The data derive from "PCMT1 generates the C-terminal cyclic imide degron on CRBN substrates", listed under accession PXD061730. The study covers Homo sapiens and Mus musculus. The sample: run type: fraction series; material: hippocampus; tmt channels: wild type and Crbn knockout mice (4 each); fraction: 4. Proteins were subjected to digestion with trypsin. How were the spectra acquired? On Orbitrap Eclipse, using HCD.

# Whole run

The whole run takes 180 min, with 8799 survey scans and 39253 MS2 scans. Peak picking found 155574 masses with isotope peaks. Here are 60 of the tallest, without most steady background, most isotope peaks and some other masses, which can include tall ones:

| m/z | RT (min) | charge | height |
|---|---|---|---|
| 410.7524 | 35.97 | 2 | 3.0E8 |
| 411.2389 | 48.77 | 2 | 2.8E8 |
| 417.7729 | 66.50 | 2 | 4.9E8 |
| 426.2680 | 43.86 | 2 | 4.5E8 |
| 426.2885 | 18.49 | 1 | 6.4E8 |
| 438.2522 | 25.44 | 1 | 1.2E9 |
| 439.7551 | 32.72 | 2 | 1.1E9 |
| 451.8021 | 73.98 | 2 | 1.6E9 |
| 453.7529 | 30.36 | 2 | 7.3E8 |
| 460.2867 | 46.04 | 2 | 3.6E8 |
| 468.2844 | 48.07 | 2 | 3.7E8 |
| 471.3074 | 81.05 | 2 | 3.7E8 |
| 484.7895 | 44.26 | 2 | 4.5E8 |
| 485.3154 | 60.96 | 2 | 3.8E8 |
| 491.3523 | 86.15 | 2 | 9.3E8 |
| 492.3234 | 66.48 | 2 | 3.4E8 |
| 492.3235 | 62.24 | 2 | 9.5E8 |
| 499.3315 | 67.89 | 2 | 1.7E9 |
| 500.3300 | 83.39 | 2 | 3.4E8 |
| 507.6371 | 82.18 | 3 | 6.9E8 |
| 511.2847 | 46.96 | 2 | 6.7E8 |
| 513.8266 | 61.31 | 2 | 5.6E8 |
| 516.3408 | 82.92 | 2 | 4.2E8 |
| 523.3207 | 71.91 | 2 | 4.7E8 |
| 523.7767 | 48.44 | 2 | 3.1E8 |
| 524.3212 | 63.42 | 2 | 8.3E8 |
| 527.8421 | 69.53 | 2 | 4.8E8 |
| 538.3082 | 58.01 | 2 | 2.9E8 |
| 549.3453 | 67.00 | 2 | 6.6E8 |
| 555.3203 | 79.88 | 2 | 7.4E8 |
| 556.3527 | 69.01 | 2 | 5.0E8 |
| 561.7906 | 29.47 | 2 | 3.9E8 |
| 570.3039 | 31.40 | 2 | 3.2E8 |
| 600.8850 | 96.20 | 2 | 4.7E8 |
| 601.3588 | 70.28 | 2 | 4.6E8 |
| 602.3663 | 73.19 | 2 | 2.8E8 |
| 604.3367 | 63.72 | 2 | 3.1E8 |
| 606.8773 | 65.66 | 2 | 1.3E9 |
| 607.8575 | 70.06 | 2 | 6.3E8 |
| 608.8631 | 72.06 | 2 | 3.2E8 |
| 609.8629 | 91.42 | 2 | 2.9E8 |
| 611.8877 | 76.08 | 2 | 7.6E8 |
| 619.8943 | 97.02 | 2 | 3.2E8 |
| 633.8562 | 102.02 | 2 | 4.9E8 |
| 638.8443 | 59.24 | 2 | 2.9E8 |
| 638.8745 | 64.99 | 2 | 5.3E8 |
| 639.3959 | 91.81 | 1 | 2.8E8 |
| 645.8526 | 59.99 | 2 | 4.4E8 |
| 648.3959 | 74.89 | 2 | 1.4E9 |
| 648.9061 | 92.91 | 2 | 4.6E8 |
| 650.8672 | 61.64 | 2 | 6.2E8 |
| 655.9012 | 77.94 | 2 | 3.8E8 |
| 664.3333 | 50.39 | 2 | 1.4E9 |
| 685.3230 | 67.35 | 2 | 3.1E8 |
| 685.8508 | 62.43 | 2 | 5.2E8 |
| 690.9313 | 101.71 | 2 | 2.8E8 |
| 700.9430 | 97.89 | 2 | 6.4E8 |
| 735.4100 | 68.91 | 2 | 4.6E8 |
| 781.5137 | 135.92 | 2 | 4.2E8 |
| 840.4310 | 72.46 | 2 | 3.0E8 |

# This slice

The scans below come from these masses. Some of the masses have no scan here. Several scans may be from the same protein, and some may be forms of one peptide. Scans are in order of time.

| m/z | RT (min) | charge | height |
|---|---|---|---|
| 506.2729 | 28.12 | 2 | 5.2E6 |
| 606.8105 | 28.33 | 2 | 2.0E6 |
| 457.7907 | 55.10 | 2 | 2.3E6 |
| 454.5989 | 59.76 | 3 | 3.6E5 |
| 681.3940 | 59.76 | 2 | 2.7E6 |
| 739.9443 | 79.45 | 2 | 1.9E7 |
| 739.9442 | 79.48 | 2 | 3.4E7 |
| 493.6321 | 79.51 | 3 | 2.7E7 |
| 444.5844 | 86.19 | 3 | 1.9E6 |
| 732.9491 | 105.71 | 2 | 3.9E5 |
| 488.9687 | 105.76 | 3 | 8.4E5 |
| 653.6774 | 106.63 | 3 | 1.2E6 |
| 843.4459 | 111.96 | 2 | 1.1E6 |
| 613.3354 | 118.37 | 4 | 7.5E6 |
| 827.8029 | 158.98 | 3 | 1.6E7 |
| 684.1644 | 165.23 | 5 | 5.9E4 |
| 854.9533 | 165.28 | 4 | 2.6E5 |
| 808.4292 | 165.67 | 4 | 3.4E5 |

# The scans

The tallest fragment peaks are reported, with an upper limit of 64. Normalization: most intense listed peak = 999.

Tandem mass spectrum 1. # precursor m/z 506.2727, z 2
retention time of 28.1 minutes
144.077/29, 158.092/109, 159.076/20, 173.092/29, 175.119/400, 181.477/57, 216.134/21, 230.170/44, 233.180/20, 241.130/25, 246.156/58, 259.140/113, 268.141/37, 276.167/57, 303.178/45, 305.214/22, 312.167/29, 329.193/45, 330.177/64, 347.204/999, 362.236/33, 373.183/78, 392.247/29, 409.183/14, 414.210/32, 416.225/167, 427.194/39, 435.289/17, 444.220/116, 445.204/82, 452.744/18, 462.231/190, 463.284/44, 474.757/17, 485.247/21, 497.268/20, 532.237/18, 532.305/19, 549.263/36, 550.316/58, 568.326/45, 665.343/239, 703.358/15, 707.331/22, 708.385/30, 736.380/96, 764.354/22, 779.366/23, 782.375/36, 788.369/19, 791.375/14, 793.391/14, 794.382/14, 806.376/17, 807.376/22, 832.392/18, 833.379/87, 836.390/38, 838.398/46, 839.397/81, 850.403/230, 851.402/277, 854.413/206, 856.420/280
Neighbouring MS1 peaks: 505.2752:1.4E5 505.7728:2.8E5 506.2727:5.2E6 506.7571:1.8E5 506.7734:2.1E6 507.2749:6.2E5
Best hit: [TMTpro]-GTSN[Deamidated]ATR - 0.99
From: Microtubule-associated protein tau (Mapt, P10637) (or a close relative)
Fragment annotation: 175.119 is y1 +R, 276.167 is y2 +T, 347.204 is y3 +A, 462.231 is y4 +N[Deamidated], 549.263 is y5 +S, 362.236 is b1 +[TMTpro]-G, 463.284 is b2 +T, 550.316 is b3 +S, 665.343 is b4 +N[Deamidated], 736.380 is b5 +A, 158.092 is y1-NH3, 259.140 is y2-NH3, 329.193 is y3-H2O, 330.177 is y3-NH3, 444.220 is y4-H2O, 445.204 is y4-NH3, 532.237 is y5-NH3, 532.305 is b3-H2O, 435.289 is a2, 708.385 is a5, 497.268 is prec-H2O++, 173.092 is internal AT, 305.214 is cleaved tag

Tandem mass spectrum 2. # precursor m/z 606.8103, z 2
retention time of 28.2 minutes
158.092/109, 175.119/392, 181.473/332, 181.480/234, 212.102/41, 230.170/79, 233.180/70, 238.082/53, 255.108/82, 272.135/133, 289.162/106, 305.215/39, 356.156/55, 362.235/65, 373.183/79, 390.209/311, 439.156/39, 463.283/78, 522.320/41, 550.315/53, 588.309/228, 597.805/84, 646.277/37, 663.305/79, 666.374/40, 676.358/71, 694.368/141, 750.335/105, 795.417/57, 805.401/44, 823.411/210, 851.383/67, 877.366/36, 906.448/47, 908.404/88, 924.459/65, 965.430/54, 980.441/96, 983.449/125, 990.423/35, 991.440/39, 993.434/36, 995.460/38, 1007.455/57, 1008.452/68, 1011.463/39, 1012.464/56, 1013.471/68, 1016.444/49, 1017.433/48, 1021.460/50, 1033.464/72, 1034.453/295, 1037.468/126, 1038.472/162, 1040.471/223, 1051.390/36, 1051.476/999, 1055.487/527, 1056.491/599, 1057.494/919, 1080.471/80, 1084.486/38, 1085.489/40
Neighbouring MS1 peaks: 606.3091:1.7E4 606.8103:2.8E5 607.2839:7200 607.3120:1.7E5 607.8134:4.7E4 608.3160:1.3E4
Best hit: [TMTpro]-GTSGSETNR - 0.99
From: Adenomatous polyposis coli protein (Apc, Q61315)
Fragment annotation: 175.119 is y1 +R, 289.162 is y2 +N, 390.209 is y3 +T, 663.305 is y6 +GSE, 750.335 is y7 +S, 851.383 is y8 +T, 362.235 is b1 +[TMTpro]-G, 463.283 is b2 +T, 550.315 is b3 +S, 694.368 is b5 +GS, 823.411 is b6 +E, 924.459 is b7 +T, 158.092 is y1-NH3, 272.135 is y2-NH3, 373.183 is y3-NH3, 646.277 is y6-NH3, 676.358 is b5-H2O, 805.401 is b6-H2O, 906.448 is b7-H2O, 522.320 is a3, 666.374 is a5, 795.417 is a6, 597.805 is prec-H2O++, 305.215 is cleaved tag

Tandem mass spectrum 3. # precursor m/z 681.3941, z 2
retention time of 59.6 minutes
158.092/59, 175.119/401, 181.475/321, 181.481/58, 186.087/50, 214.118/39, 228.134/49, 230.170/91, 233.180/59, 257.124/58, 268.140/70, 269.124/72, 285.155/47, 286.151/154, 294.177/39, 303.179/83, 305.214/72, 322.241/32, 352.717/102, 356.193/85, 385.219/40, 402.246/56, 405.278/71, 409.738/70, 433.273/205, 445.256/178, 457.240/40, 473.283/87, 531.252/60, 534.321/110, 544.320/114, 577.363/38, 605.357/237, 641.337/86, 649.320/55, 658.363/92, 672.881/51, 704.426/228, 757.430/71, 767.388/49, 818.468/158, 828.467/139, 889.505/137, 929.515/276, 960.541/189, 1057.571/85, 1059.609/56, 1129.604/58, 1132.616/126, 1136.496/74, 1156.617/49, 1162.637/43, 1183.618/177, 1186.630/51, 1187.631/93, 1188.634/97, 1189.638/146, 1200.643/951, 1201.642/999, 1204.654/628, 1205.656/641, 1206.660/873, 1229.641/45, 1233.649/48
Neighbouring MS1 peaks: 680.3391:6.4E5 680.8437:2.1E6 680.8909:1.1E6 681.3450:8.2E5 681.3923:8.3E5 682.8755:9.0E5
Best hit: [TMTpro]-QTAVNAAVQR - 0.99
From: Adenomatous polyposis coli protein (Apc, Q61315)
Fragment annotation: 175.119 is y1 +R, 303.179 is y2 +Q, 402.246 is y3 +V, 473.283 is y4 +A, 544.320 is y5 +A, 658.363 is y6 +N, 757.430 is y7 +V, 828.467 is y8 +A, 929.515 is y9 +T, 433.273 is b1 +[TMTpro]-Q, 534.321 is b2 +T, 605.357 is b3 +A, 704.426 is b4 +V, 818.468 is b5 +N, 889.505 is b6 +A, 960.541 is b7 +A, 1059.609 is b8 +V, 158.092 is y1-NH3, 286.151 is y2-NH3, 385.219 is y3-NH3, 641.337 is y6-NH3, 405.278 is a1, 577.363 is a3, 672.881 is prec-NH3++, 257.124 is internal NAA, 285.155 is internal AVN, 356.193 is internal AVNA, 305.214 is cleaved tag

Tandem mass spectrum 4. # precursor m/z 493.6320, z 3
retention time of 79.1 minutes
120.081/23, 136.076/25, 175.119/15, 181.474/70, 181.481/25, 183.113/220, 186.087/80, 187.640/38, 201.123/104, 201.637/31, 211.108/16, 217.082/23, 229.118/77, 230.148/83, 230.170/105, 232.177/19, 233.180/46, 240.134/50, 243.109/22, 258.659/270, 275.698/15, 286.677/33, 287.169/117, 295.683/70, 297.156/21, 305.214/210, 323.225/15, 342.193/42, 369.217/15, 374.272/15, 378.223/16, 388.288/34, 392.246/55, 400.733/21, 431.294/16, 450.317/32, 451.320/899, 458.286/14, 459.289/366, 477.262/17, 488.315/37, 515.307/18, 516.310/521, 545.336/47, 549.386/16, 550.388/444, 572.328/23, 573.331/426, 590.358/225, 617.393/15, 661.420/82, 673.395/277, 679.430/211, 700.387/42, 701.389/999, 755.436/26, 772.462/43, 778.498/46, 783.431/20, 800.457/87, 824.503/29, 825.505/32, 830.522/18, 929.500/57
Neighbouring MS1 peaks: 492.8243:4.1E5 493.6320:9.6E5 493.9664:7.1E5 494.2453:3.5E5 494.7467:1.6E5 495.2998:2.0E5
Best hit: [TMTpro]-PGGGQVEVK[TMTpro] - 0.99
From: Microtubule-associated protein tau (Mapt, P10637)
Fragment annotation: 451.320 is y1 +K[TMTpro], 550.388 is y2 +V, 275.698 is y2++, 679.430 is y3 +E, 778.498 is y4 +V, 459.289 is b2 +[TMTpro]-PG, 516.310 is b3 +G, 573.331 is b4 +G, 701.389 is b5 +Q, 800.457 is b6 +V, 929.500 is b7 +E, 661.420 is y3-H2O, 783.431 is b6-NH3, 374.272 is a1, 431.294 is a2, 488.315 is a3, 545.336 is a4, 673.395 is a5, 772.462 is a6, 186.087 is internal GQ, 201.123 is internal VE-CO, 211.108 is internal VE-H2O, 229.118 is internal VE, 243.109 is internal GGQ, 305.214 is cleaved tag

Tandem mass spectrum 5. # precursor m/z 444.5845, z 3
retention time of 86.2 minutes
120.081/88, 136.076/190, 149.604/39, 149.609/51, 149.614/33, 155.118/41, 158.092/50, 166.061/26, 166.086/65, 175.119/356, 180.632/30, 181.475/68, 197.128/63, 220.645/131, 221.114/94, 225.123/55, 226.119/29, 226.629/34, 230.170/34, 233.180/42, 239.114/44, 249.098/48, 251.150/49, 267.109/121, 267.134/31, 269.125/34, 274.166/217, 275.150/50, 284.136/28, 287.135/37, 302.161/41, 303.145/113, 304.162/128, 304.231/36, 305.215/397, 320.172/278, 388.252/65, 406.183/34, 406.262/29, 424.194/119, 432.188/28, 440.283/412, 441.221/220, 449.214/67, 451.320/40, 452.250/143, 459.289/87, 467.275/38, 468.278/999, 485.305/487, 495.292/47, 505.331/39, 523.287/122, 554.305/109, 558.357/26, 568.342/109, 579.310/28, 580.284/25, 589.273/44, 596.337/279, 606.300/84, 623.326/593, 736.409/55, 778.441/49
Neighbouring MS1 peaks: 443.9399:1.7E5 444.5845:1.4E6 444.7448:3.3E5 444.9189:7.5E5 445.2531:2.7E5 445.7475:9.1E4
Best hit: [TMTpro]-YQLS[Dehydrated]IHER - 0.90
From: Sodium/potassium-transporting ATPase subunit alpha-2 (Atp1a2, Q6PIE5)
Fragment annotation: 175.119 is y1 +R, 304.162 is y2 +E, 441.221 is y3 +H, 221.114 is y3++, 554.305 is y4 +I, 623.326 is y5 +S[Dehydrated], 736.409 is y6 +L, 468.278 is b1 +[TMTpro]-Y, 596.337 is b2 +Q, 778.441 is b4 +LS[Dehydrated], 158.092 is y1-NH3, 287.135 is y2-NH3, 424.194 is y3-NH3, 606.300 is y5-NH3, 440.283 is a1, 568.342 is a2, 239.114 is internal HE-CO, 249.098 is internal HE-H2O, 251.150 is internal IH, 267.109 is internal HE, 302.161 is internal S[Dehydrated]IH-H2O, 320.172 is internal S[Dehydrated]IH, 449.214 is internal S[Dehydrated]IHE, 136.076 is immonium Y, 305.215 is cleaved tag

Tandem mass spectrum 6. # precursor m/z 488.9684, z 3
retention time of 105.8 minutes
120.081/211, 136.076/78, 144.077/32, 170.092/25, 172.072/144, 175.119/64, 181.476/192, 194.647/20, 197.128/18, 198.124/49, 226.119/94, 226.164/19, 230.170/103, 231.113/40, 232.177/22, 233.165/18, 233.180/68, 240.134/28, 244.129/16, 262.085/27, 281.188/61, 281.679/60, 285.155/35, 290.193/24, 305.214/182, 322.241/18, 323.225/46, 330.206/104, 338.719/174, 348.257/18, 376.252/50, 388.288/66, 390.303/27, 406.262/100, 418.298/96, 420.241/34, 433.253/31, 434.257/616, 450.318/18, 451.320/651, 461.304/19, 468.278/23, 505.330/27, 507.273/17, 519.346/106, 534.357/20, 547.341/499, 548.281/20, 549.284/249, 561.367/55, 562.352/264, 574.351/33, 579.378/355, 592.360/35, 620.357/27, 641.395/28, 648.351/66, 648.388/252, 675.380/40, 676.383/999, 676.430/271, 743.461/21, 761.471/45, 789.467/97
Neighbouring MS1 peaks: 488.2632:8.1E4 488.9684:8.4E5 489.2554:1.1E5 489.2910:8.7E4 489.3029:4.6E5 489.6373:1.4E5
Best hit: [TMTpro]-ELELPQK[TMTpro] - 0.95
From: Activity-regulated cytoskeleton-associated protein (Arc, Q9WV31)
Fragment annotation: 451.320 is y1 +K[TMTpro], 226.164 is y1++, 579.378 is y2 +Q, 290.193 is y2++, 676.430 is y3 +P, 338.719 is y3++, 434.257 is b1 +[TMTpro]-E, 547.341 is b2 +L, 676.383 is b3 +E, 789.467 is b4 +L, 561.367 is y2-H2O, 562.352 is y2-NH3, 281.679 is y2-NH3++, 330.206 is y3-NH3++, 406.262 is a1, 519.346 is a2, 648.388 is a3, 761.471 is a4, 198.124 is internal PQ-CO, 226.119 is internal PQ, 305.214 is cleaved tag

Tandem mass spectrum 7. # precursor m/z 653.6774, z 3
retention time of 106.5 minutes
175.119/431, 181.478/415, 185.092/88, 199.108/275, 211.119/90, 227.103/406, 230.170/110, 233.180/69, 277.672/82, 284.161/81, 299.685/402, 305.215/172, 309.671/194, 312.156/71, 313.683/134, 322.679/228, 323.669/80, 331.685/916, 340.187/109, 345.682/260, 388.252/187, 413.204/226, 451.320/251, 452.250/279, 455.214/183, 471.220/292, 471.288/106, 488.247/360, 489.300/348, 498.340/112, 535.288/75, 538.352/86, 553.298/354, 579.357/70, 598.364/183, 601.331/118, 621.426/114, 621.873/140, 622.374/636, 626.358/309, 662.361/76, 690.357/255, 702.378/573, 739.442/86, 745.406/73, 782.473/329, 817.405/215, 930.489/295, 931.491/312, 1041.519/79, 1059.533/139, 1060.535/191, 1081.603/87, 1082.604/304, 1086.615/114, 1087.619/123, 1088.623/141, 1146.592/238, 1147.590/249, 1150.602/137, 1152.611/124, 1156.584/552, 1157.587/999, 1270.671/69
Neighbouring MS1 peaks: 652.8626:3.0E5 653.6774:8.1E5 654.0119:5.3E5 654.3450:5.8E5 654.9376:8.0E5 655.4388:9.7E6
Best hit: [TMTpro]-M[Oxidation]THLPELDTLPSER - 0.99
From: SEC24 homolog B, COPII coat complex component (Sec24b, Q80ZX0)
Fragment annotation: 175.119 is y1 +R, 488.247 is y4 +PSE, 601.331 is y5 +L, 702.378 is y6 +T, 817.405 is y7 +D, 930.489 is y8 +L, 1059.533 is y9 +E, 1156.584 is y10 +P, 452.250 is b1 +[TMTpro]-M[Oxidation], 553.298 is b2 +T, 690.357 is b3 +H, 345.682 is b3++, 471.220 is y4-NH3, 1041.519 is y9-H2O, 489.300 is b2-CH4SO, 535.288 is b2-H2O, 626.358 is b3-CH4SO, 739.442 is b4-CH4SO, 662.361 is a3, 340.187 is internal LPE, 455.214 is internal PELD, 305.215 is cleaved tag, 931.491 is y8 isotope

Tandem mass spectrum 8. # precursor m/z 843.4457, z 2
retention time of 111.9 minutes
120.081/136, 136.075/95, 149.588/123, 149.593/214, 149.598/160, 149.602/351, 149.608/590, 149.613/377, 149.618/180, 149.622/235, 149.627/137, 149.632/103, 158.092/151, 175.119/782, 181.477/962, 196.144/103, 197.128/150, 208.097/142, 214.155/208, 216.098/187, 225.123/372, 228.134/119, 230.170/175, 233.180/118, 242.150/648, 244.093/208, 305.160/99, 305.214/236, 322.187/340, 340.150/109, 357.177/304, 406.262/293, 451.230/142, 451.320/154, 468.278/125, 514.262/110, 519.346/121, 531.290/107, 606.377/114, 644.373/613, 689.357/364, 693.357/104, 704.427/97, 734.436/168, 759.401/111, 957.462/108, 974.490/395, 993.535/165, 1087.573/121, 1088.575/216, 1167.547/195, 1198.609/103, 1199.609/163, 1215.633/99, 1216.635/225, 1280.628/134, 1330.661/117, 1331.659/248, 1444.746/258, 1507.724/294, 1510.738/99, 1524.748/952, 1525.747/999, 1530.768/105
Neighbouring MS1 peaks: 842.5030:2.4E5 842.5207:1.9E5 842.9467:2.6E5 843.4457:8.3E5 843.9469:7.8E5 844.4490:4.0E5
Best hit: [TMTpro]-TISQMQIEEFR - 0.99
From: Carbonic anhydrase-related protein (Ca8, P28651)
Fragment annotation: 175.119 is y1 +R, 322.187 is y2 +F, 451.230 is y3 +E, 693.357 is y5 +IE, 1167.547 is y9, 1280.628 is y10 +I, 406.262 is b1 +[TMTpro]-T, 519.346 is b2 +I, 606.377 is b3 +S, 734.436 is b4 +Q, 993.535 is b6 +MQ, 158.092 is y1-NH3, 305.160 is y2-NH3, 120.081 is immonium F, 305.214 is cleaved tag

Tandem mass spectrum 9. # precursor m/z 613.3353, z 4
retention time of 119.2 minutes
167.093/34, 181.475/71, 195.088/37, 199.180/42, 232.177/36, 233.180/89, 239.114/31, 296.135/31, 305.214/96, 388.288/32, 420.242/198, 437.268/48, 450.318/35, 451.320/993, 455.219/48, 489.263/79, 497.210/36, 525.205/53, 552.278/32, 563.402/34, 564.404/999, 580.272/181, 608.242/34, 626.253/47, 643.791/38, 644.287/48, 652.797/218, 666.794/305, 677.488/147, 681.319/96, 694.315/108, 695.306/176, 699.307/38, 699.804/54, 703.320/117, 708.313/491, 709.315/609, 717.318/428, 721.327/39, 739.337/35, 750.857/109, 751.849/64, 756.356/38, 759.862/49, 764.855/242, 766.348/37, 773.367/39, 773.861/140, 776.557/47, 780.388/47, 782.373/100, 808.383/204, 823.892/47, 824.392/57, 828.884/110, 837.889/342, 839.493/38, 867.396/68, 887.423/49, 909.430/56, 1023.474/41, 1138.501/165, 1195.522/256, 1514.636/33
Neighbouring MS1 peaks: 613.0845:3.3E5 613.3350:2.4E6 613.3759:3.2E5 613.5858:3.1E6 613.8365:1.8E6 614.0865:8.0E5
Best hit: [TMTpro]-DC[Carbamidomethyl]EVTNDGHTIQVILK[TMTpro] - 0.99
From: Carbonic anhydrase-related protein (Ca8, P28651)
Fragment annotation: 451.320 is y1 +K[TMTpro], 564.404 is y2 +L, 677.488 is y3 +I, 776.557 is y4 +V, 420.242 is b1 +[TMTpro]-D, 580.272 is b2 +C[Carbamidomethyl], 709.315 is b3 +E, 808.383 is b4 +V, 909.430 is b5 +T, 1023.474 is b6 +N, 1138.501 is b7 +D, 1195.522 is b8 +G, 666.794 is b9++ +H, 717.318 is b10++ +T, 773.861 is b11++ +I, 837.889 is b12++ +Q, 887.423 is b13++ +V, 708.313 is b10-H2O++, 764.855 is b11-H2O++, 828.884 is b12-H2O++, 552.278 is a2, 681.319 is a3, 780.388 is a4, 167.093 is internal GH-CO, 195.088 is internal GH, 239.114 is internal HT, 296.135 is internal GHT, 305.214 is cleaved tag

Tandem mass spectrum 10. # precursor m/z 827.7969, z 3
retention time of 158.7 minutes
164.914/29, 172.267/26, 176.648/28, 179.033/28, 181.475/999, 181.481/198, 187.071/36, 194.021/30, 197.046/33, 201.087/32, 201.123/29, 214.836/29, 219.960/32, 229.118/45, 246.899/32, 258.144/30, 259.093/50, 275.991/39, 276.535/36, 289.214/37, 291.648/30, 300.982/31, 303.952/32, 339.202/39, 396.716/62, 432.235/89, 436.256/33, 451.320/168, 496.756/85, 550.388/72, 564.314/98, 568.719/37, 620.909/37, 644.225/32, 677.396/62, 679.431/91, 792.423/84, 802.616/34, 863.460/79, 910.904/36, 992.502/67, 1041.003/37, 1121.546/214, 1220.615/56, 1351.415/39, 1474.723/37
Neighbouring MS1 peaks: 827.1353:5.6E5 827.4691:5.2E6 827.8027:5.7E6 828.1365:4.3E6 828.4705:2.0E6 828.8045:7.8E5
Best hit: [TMTpro]-MQIN[Deamidated]AEEVVVGDLVEVK[TMTpro] - 0.99
From: Sodium/potassium-transporting ATPase subunit alpha-2 (Atp1a2, Q6PIE5)
Fragment annotation: 451.320 is y1 +K[TMTpro], 550.388 is y2 +V, 679.431 is y3 +E, 436.256 is b1 +[TMTpro]-M, 564.314 is b2 +Q, 677.396 is b3 +I, 792.423 is b4 +N[Deamidated], 863.460 is b5 +A, 992.502 is b6 +E, 1121.546 is b7 +E, 1220.615 is b8 +V

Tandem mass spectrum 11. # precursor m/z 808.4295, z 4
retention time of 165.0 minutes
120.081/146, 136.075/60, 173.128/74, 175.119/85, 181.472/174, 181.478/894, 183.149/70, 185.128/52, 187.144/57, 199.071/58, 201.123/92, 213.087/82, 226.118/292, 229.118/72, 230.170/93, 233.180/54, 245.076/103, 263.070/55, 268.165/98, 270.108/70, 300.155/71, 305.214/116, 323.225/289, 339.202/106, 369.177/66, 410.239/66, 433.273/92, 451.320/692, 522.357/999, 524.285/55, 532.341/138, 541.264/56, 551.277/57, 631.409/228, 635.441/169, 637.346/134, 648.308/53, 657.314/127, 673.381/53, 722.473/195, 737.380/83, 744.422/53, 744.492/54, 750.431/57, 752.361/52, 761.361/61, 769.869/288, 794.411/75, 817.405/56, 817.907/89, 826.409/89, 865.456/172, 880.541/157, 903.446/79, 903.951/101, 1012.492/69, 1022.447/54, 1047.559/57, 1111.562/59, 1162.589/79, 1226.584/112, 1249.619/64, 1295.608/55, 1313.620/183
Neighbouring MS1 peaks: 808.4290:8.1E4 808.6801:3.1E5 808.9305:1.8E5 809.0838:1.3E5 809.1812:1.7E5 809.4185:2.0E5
Best hit: [TMTpro]-STGSIDM[Oxidation]VDSPQLATLADEVSASLAK[TMTpro] - 0.90
From: Microtubule-associated protein tau (Mapt, P10637)
Fragment annotation: 451.320 is y1 +K[TMTpro], 522.357 is y2 +A, 635.441 is y3 +L, 722.473 is y4 +S, 880.541 is y6 +SA, 637.346 is b4, 750.431 is b5 +I, 865.456 is b6 +D, 1012.492 is b7 +M[Oxidation], 1111.562 is b8 +V, 1226.584 is b9 +D, 1313.620 is b10 +S, 1047.559 is b8-CH4SO, 1162.589 is b9-CH4SO, 1249.619 is b10-CH4SO, 1295.608 is b10-H2O, 300.155 is internal LAD, 339.202 is internal PQL, 410.239 is internal PQLA, 305.214 is cleaved tag

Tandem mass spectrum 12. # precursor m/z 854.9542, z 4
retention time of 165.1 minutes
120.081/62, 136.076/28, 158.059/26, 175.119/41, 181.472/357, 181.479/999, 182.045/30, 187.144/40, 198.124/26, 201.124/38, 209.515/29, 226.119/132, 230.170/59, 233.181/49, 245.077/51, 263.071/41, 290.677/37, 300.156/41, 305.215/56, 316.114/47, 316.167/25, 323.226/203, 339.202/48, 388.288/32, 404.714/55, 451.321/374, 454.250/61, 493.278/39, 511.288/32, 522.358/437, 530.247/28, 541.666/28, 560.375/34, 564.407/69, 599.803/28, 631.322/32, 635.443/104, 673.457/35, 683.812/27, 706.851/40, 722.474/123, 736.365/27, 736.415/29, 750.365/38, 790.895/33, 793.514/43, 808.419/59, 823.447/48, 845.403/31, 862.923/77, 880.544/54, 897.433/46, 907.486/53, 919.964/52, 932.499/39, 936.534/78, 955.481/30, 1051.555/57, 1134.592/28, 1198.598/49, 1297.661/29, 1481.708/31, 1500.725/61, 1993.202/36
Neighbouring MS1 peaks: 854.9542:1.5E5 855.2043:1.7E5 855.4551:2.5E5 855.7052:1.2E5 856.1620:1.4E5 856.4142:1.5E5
Relative to scan 11, this peptide measures about 186.10 Da heavier. Shared peaks include scan 11's y1, y2, y3, y4 and y6. Shifted by that mass: scan 11's b4 to 823.447 (b6 here), b5 to 936.534 (b7 here), b6 to 1051.555 (b8 here), b7 to 1198.598 (b9 here), b8 to 1297.661 (b10 here).
Best hit: [TMTpro]-VSSTGSIDM[Oxidation]VDSPQLATLADEVSASLAK[TMTpro] - 0.90
From: Microtubule-associated protein tau (Mapt, P10637)
Fragment annotation: 451.321 is y1 +K[TMTpro], 522.358 is y2 +A, 635.443 is y3 +L, 722.474 is y4 +S, 793.514 is y5 +A, 880.544 is y6 +S, 736.415 is b5, 823.447 is b6 +S, 936.534 is b7 +I, 1051.555 is b8 +D, 1198.598 is b9 +M[Oxidation], 1297.661 is b10 +V, 1134.592 is b9-CH4SO, 1481.708 is b12-H2O, 300.156 is internal LAD, 316.114 is internal ADE, 339.202 is internal PQL, 511.288 is internal PQLAT, 305.215 is cleaved tag

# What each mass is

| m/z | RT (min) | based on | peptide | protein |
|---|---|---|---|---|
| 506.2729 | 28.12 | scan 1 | [TMTpro]-GTSN[Deamidated]ATR | Mapt (or a close relative) |
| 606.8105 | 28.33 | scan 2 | [TMTpro]-GTSGSETNR | Apc |
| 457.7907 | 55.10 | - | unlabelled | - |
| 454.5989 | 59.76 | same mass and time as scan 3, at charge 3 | [TMTpro]-QTAVNAAVQR | Apc |
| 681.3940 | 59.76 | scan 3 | [TMTpro]-QTAVNAAVQR | Apc |
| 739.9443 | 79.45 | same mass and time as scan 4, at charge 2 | [TMTpro]-PGGGQVEVK[TMTpro] | Mapt |
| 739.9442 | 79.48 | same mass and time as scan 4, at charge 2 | [TMTpro]-PGGGQVEVK[TMTpro] | Mapt |
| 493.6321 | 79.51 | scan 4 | [TMTpro]-PGGGQVEVK[TMTpro] | Mapt |
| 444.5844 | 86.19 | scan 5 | [TMTpro]-YQLS[Dehydrated]IHER | Atp1a2 |
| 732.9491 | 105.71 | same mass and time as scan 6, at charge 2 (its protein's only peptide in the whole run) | [TMTpro]-ELELPQK[TMTpro] | Arc (rests on one peptide) |
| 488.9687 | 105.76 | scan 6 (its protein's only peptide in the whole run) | [TMTpro]-ELELPQK[TMTpro] | Arc (rests on one peptide) |
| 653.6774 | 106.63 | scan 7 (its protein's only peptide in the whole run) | [TMTpro]-M[Oxidation]THLPELDTLPSER | Sec24b (rests on one peptide) |
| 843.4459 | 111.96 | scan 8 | [TMTpro]-TISQMQIEEFR | Ca8 |
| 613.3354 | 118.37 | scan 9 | [TMTpro]-DC[Carbamidomethyl]EVTNDGHTIQVILK[TMTpro] | Ca8 |
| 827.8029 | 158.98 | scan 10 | [TMTpro]-MQIN[Deamidated]AEEVVVGDLVEVK[TMTpro] | Atp1a2 |
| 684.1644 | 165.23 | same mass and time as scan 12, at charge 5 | [TMTpro]-VSSTGSIDM[Oxidation]VDSPQLATLADEVSASLAK[TMTpro] | Mapt |
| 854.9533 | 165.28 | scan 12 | [TMTpro]-VSSTGSIDM[Oxidation]VDSPQLATLADEVSASLAK[TMTpro] | Mapt |
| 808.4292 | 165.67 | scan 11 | [TMTpro]-STGSIDM[Oxidation]VDSPQLATLADEVSASLAK[TMTpro] | Mapt |

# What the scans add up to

- Scans 1, 4, 11 and 12: 4 peptides of Microtubule-associated protein tau (Mapt, P10637). These scans cover residues 456-462, 624-632 and 703-730 of its 733 residues. 1 of the peptides could also come from a close relative.
- Scans 2 and 3: 2 peptides of Adenomatous polyposis coli protein (Apc, Q61315). These scans cover residues 1104-1112 and 1468-1477 of its 2845 residues.
- Scans 5 and 10: 2 peptides of Sodium/potassium-transporting ATPase subunit alpha-2 (Atp1a2, Q6PIE5). These scans cover residues 176-192 and 486-493 of its 1020 residues.
- Scans 8 and 9: 2 peptides of Carbonic anhydrase-related protein (Ca8, P28651). These scans cover residues 80-95 and 242-252 of its 291 residues.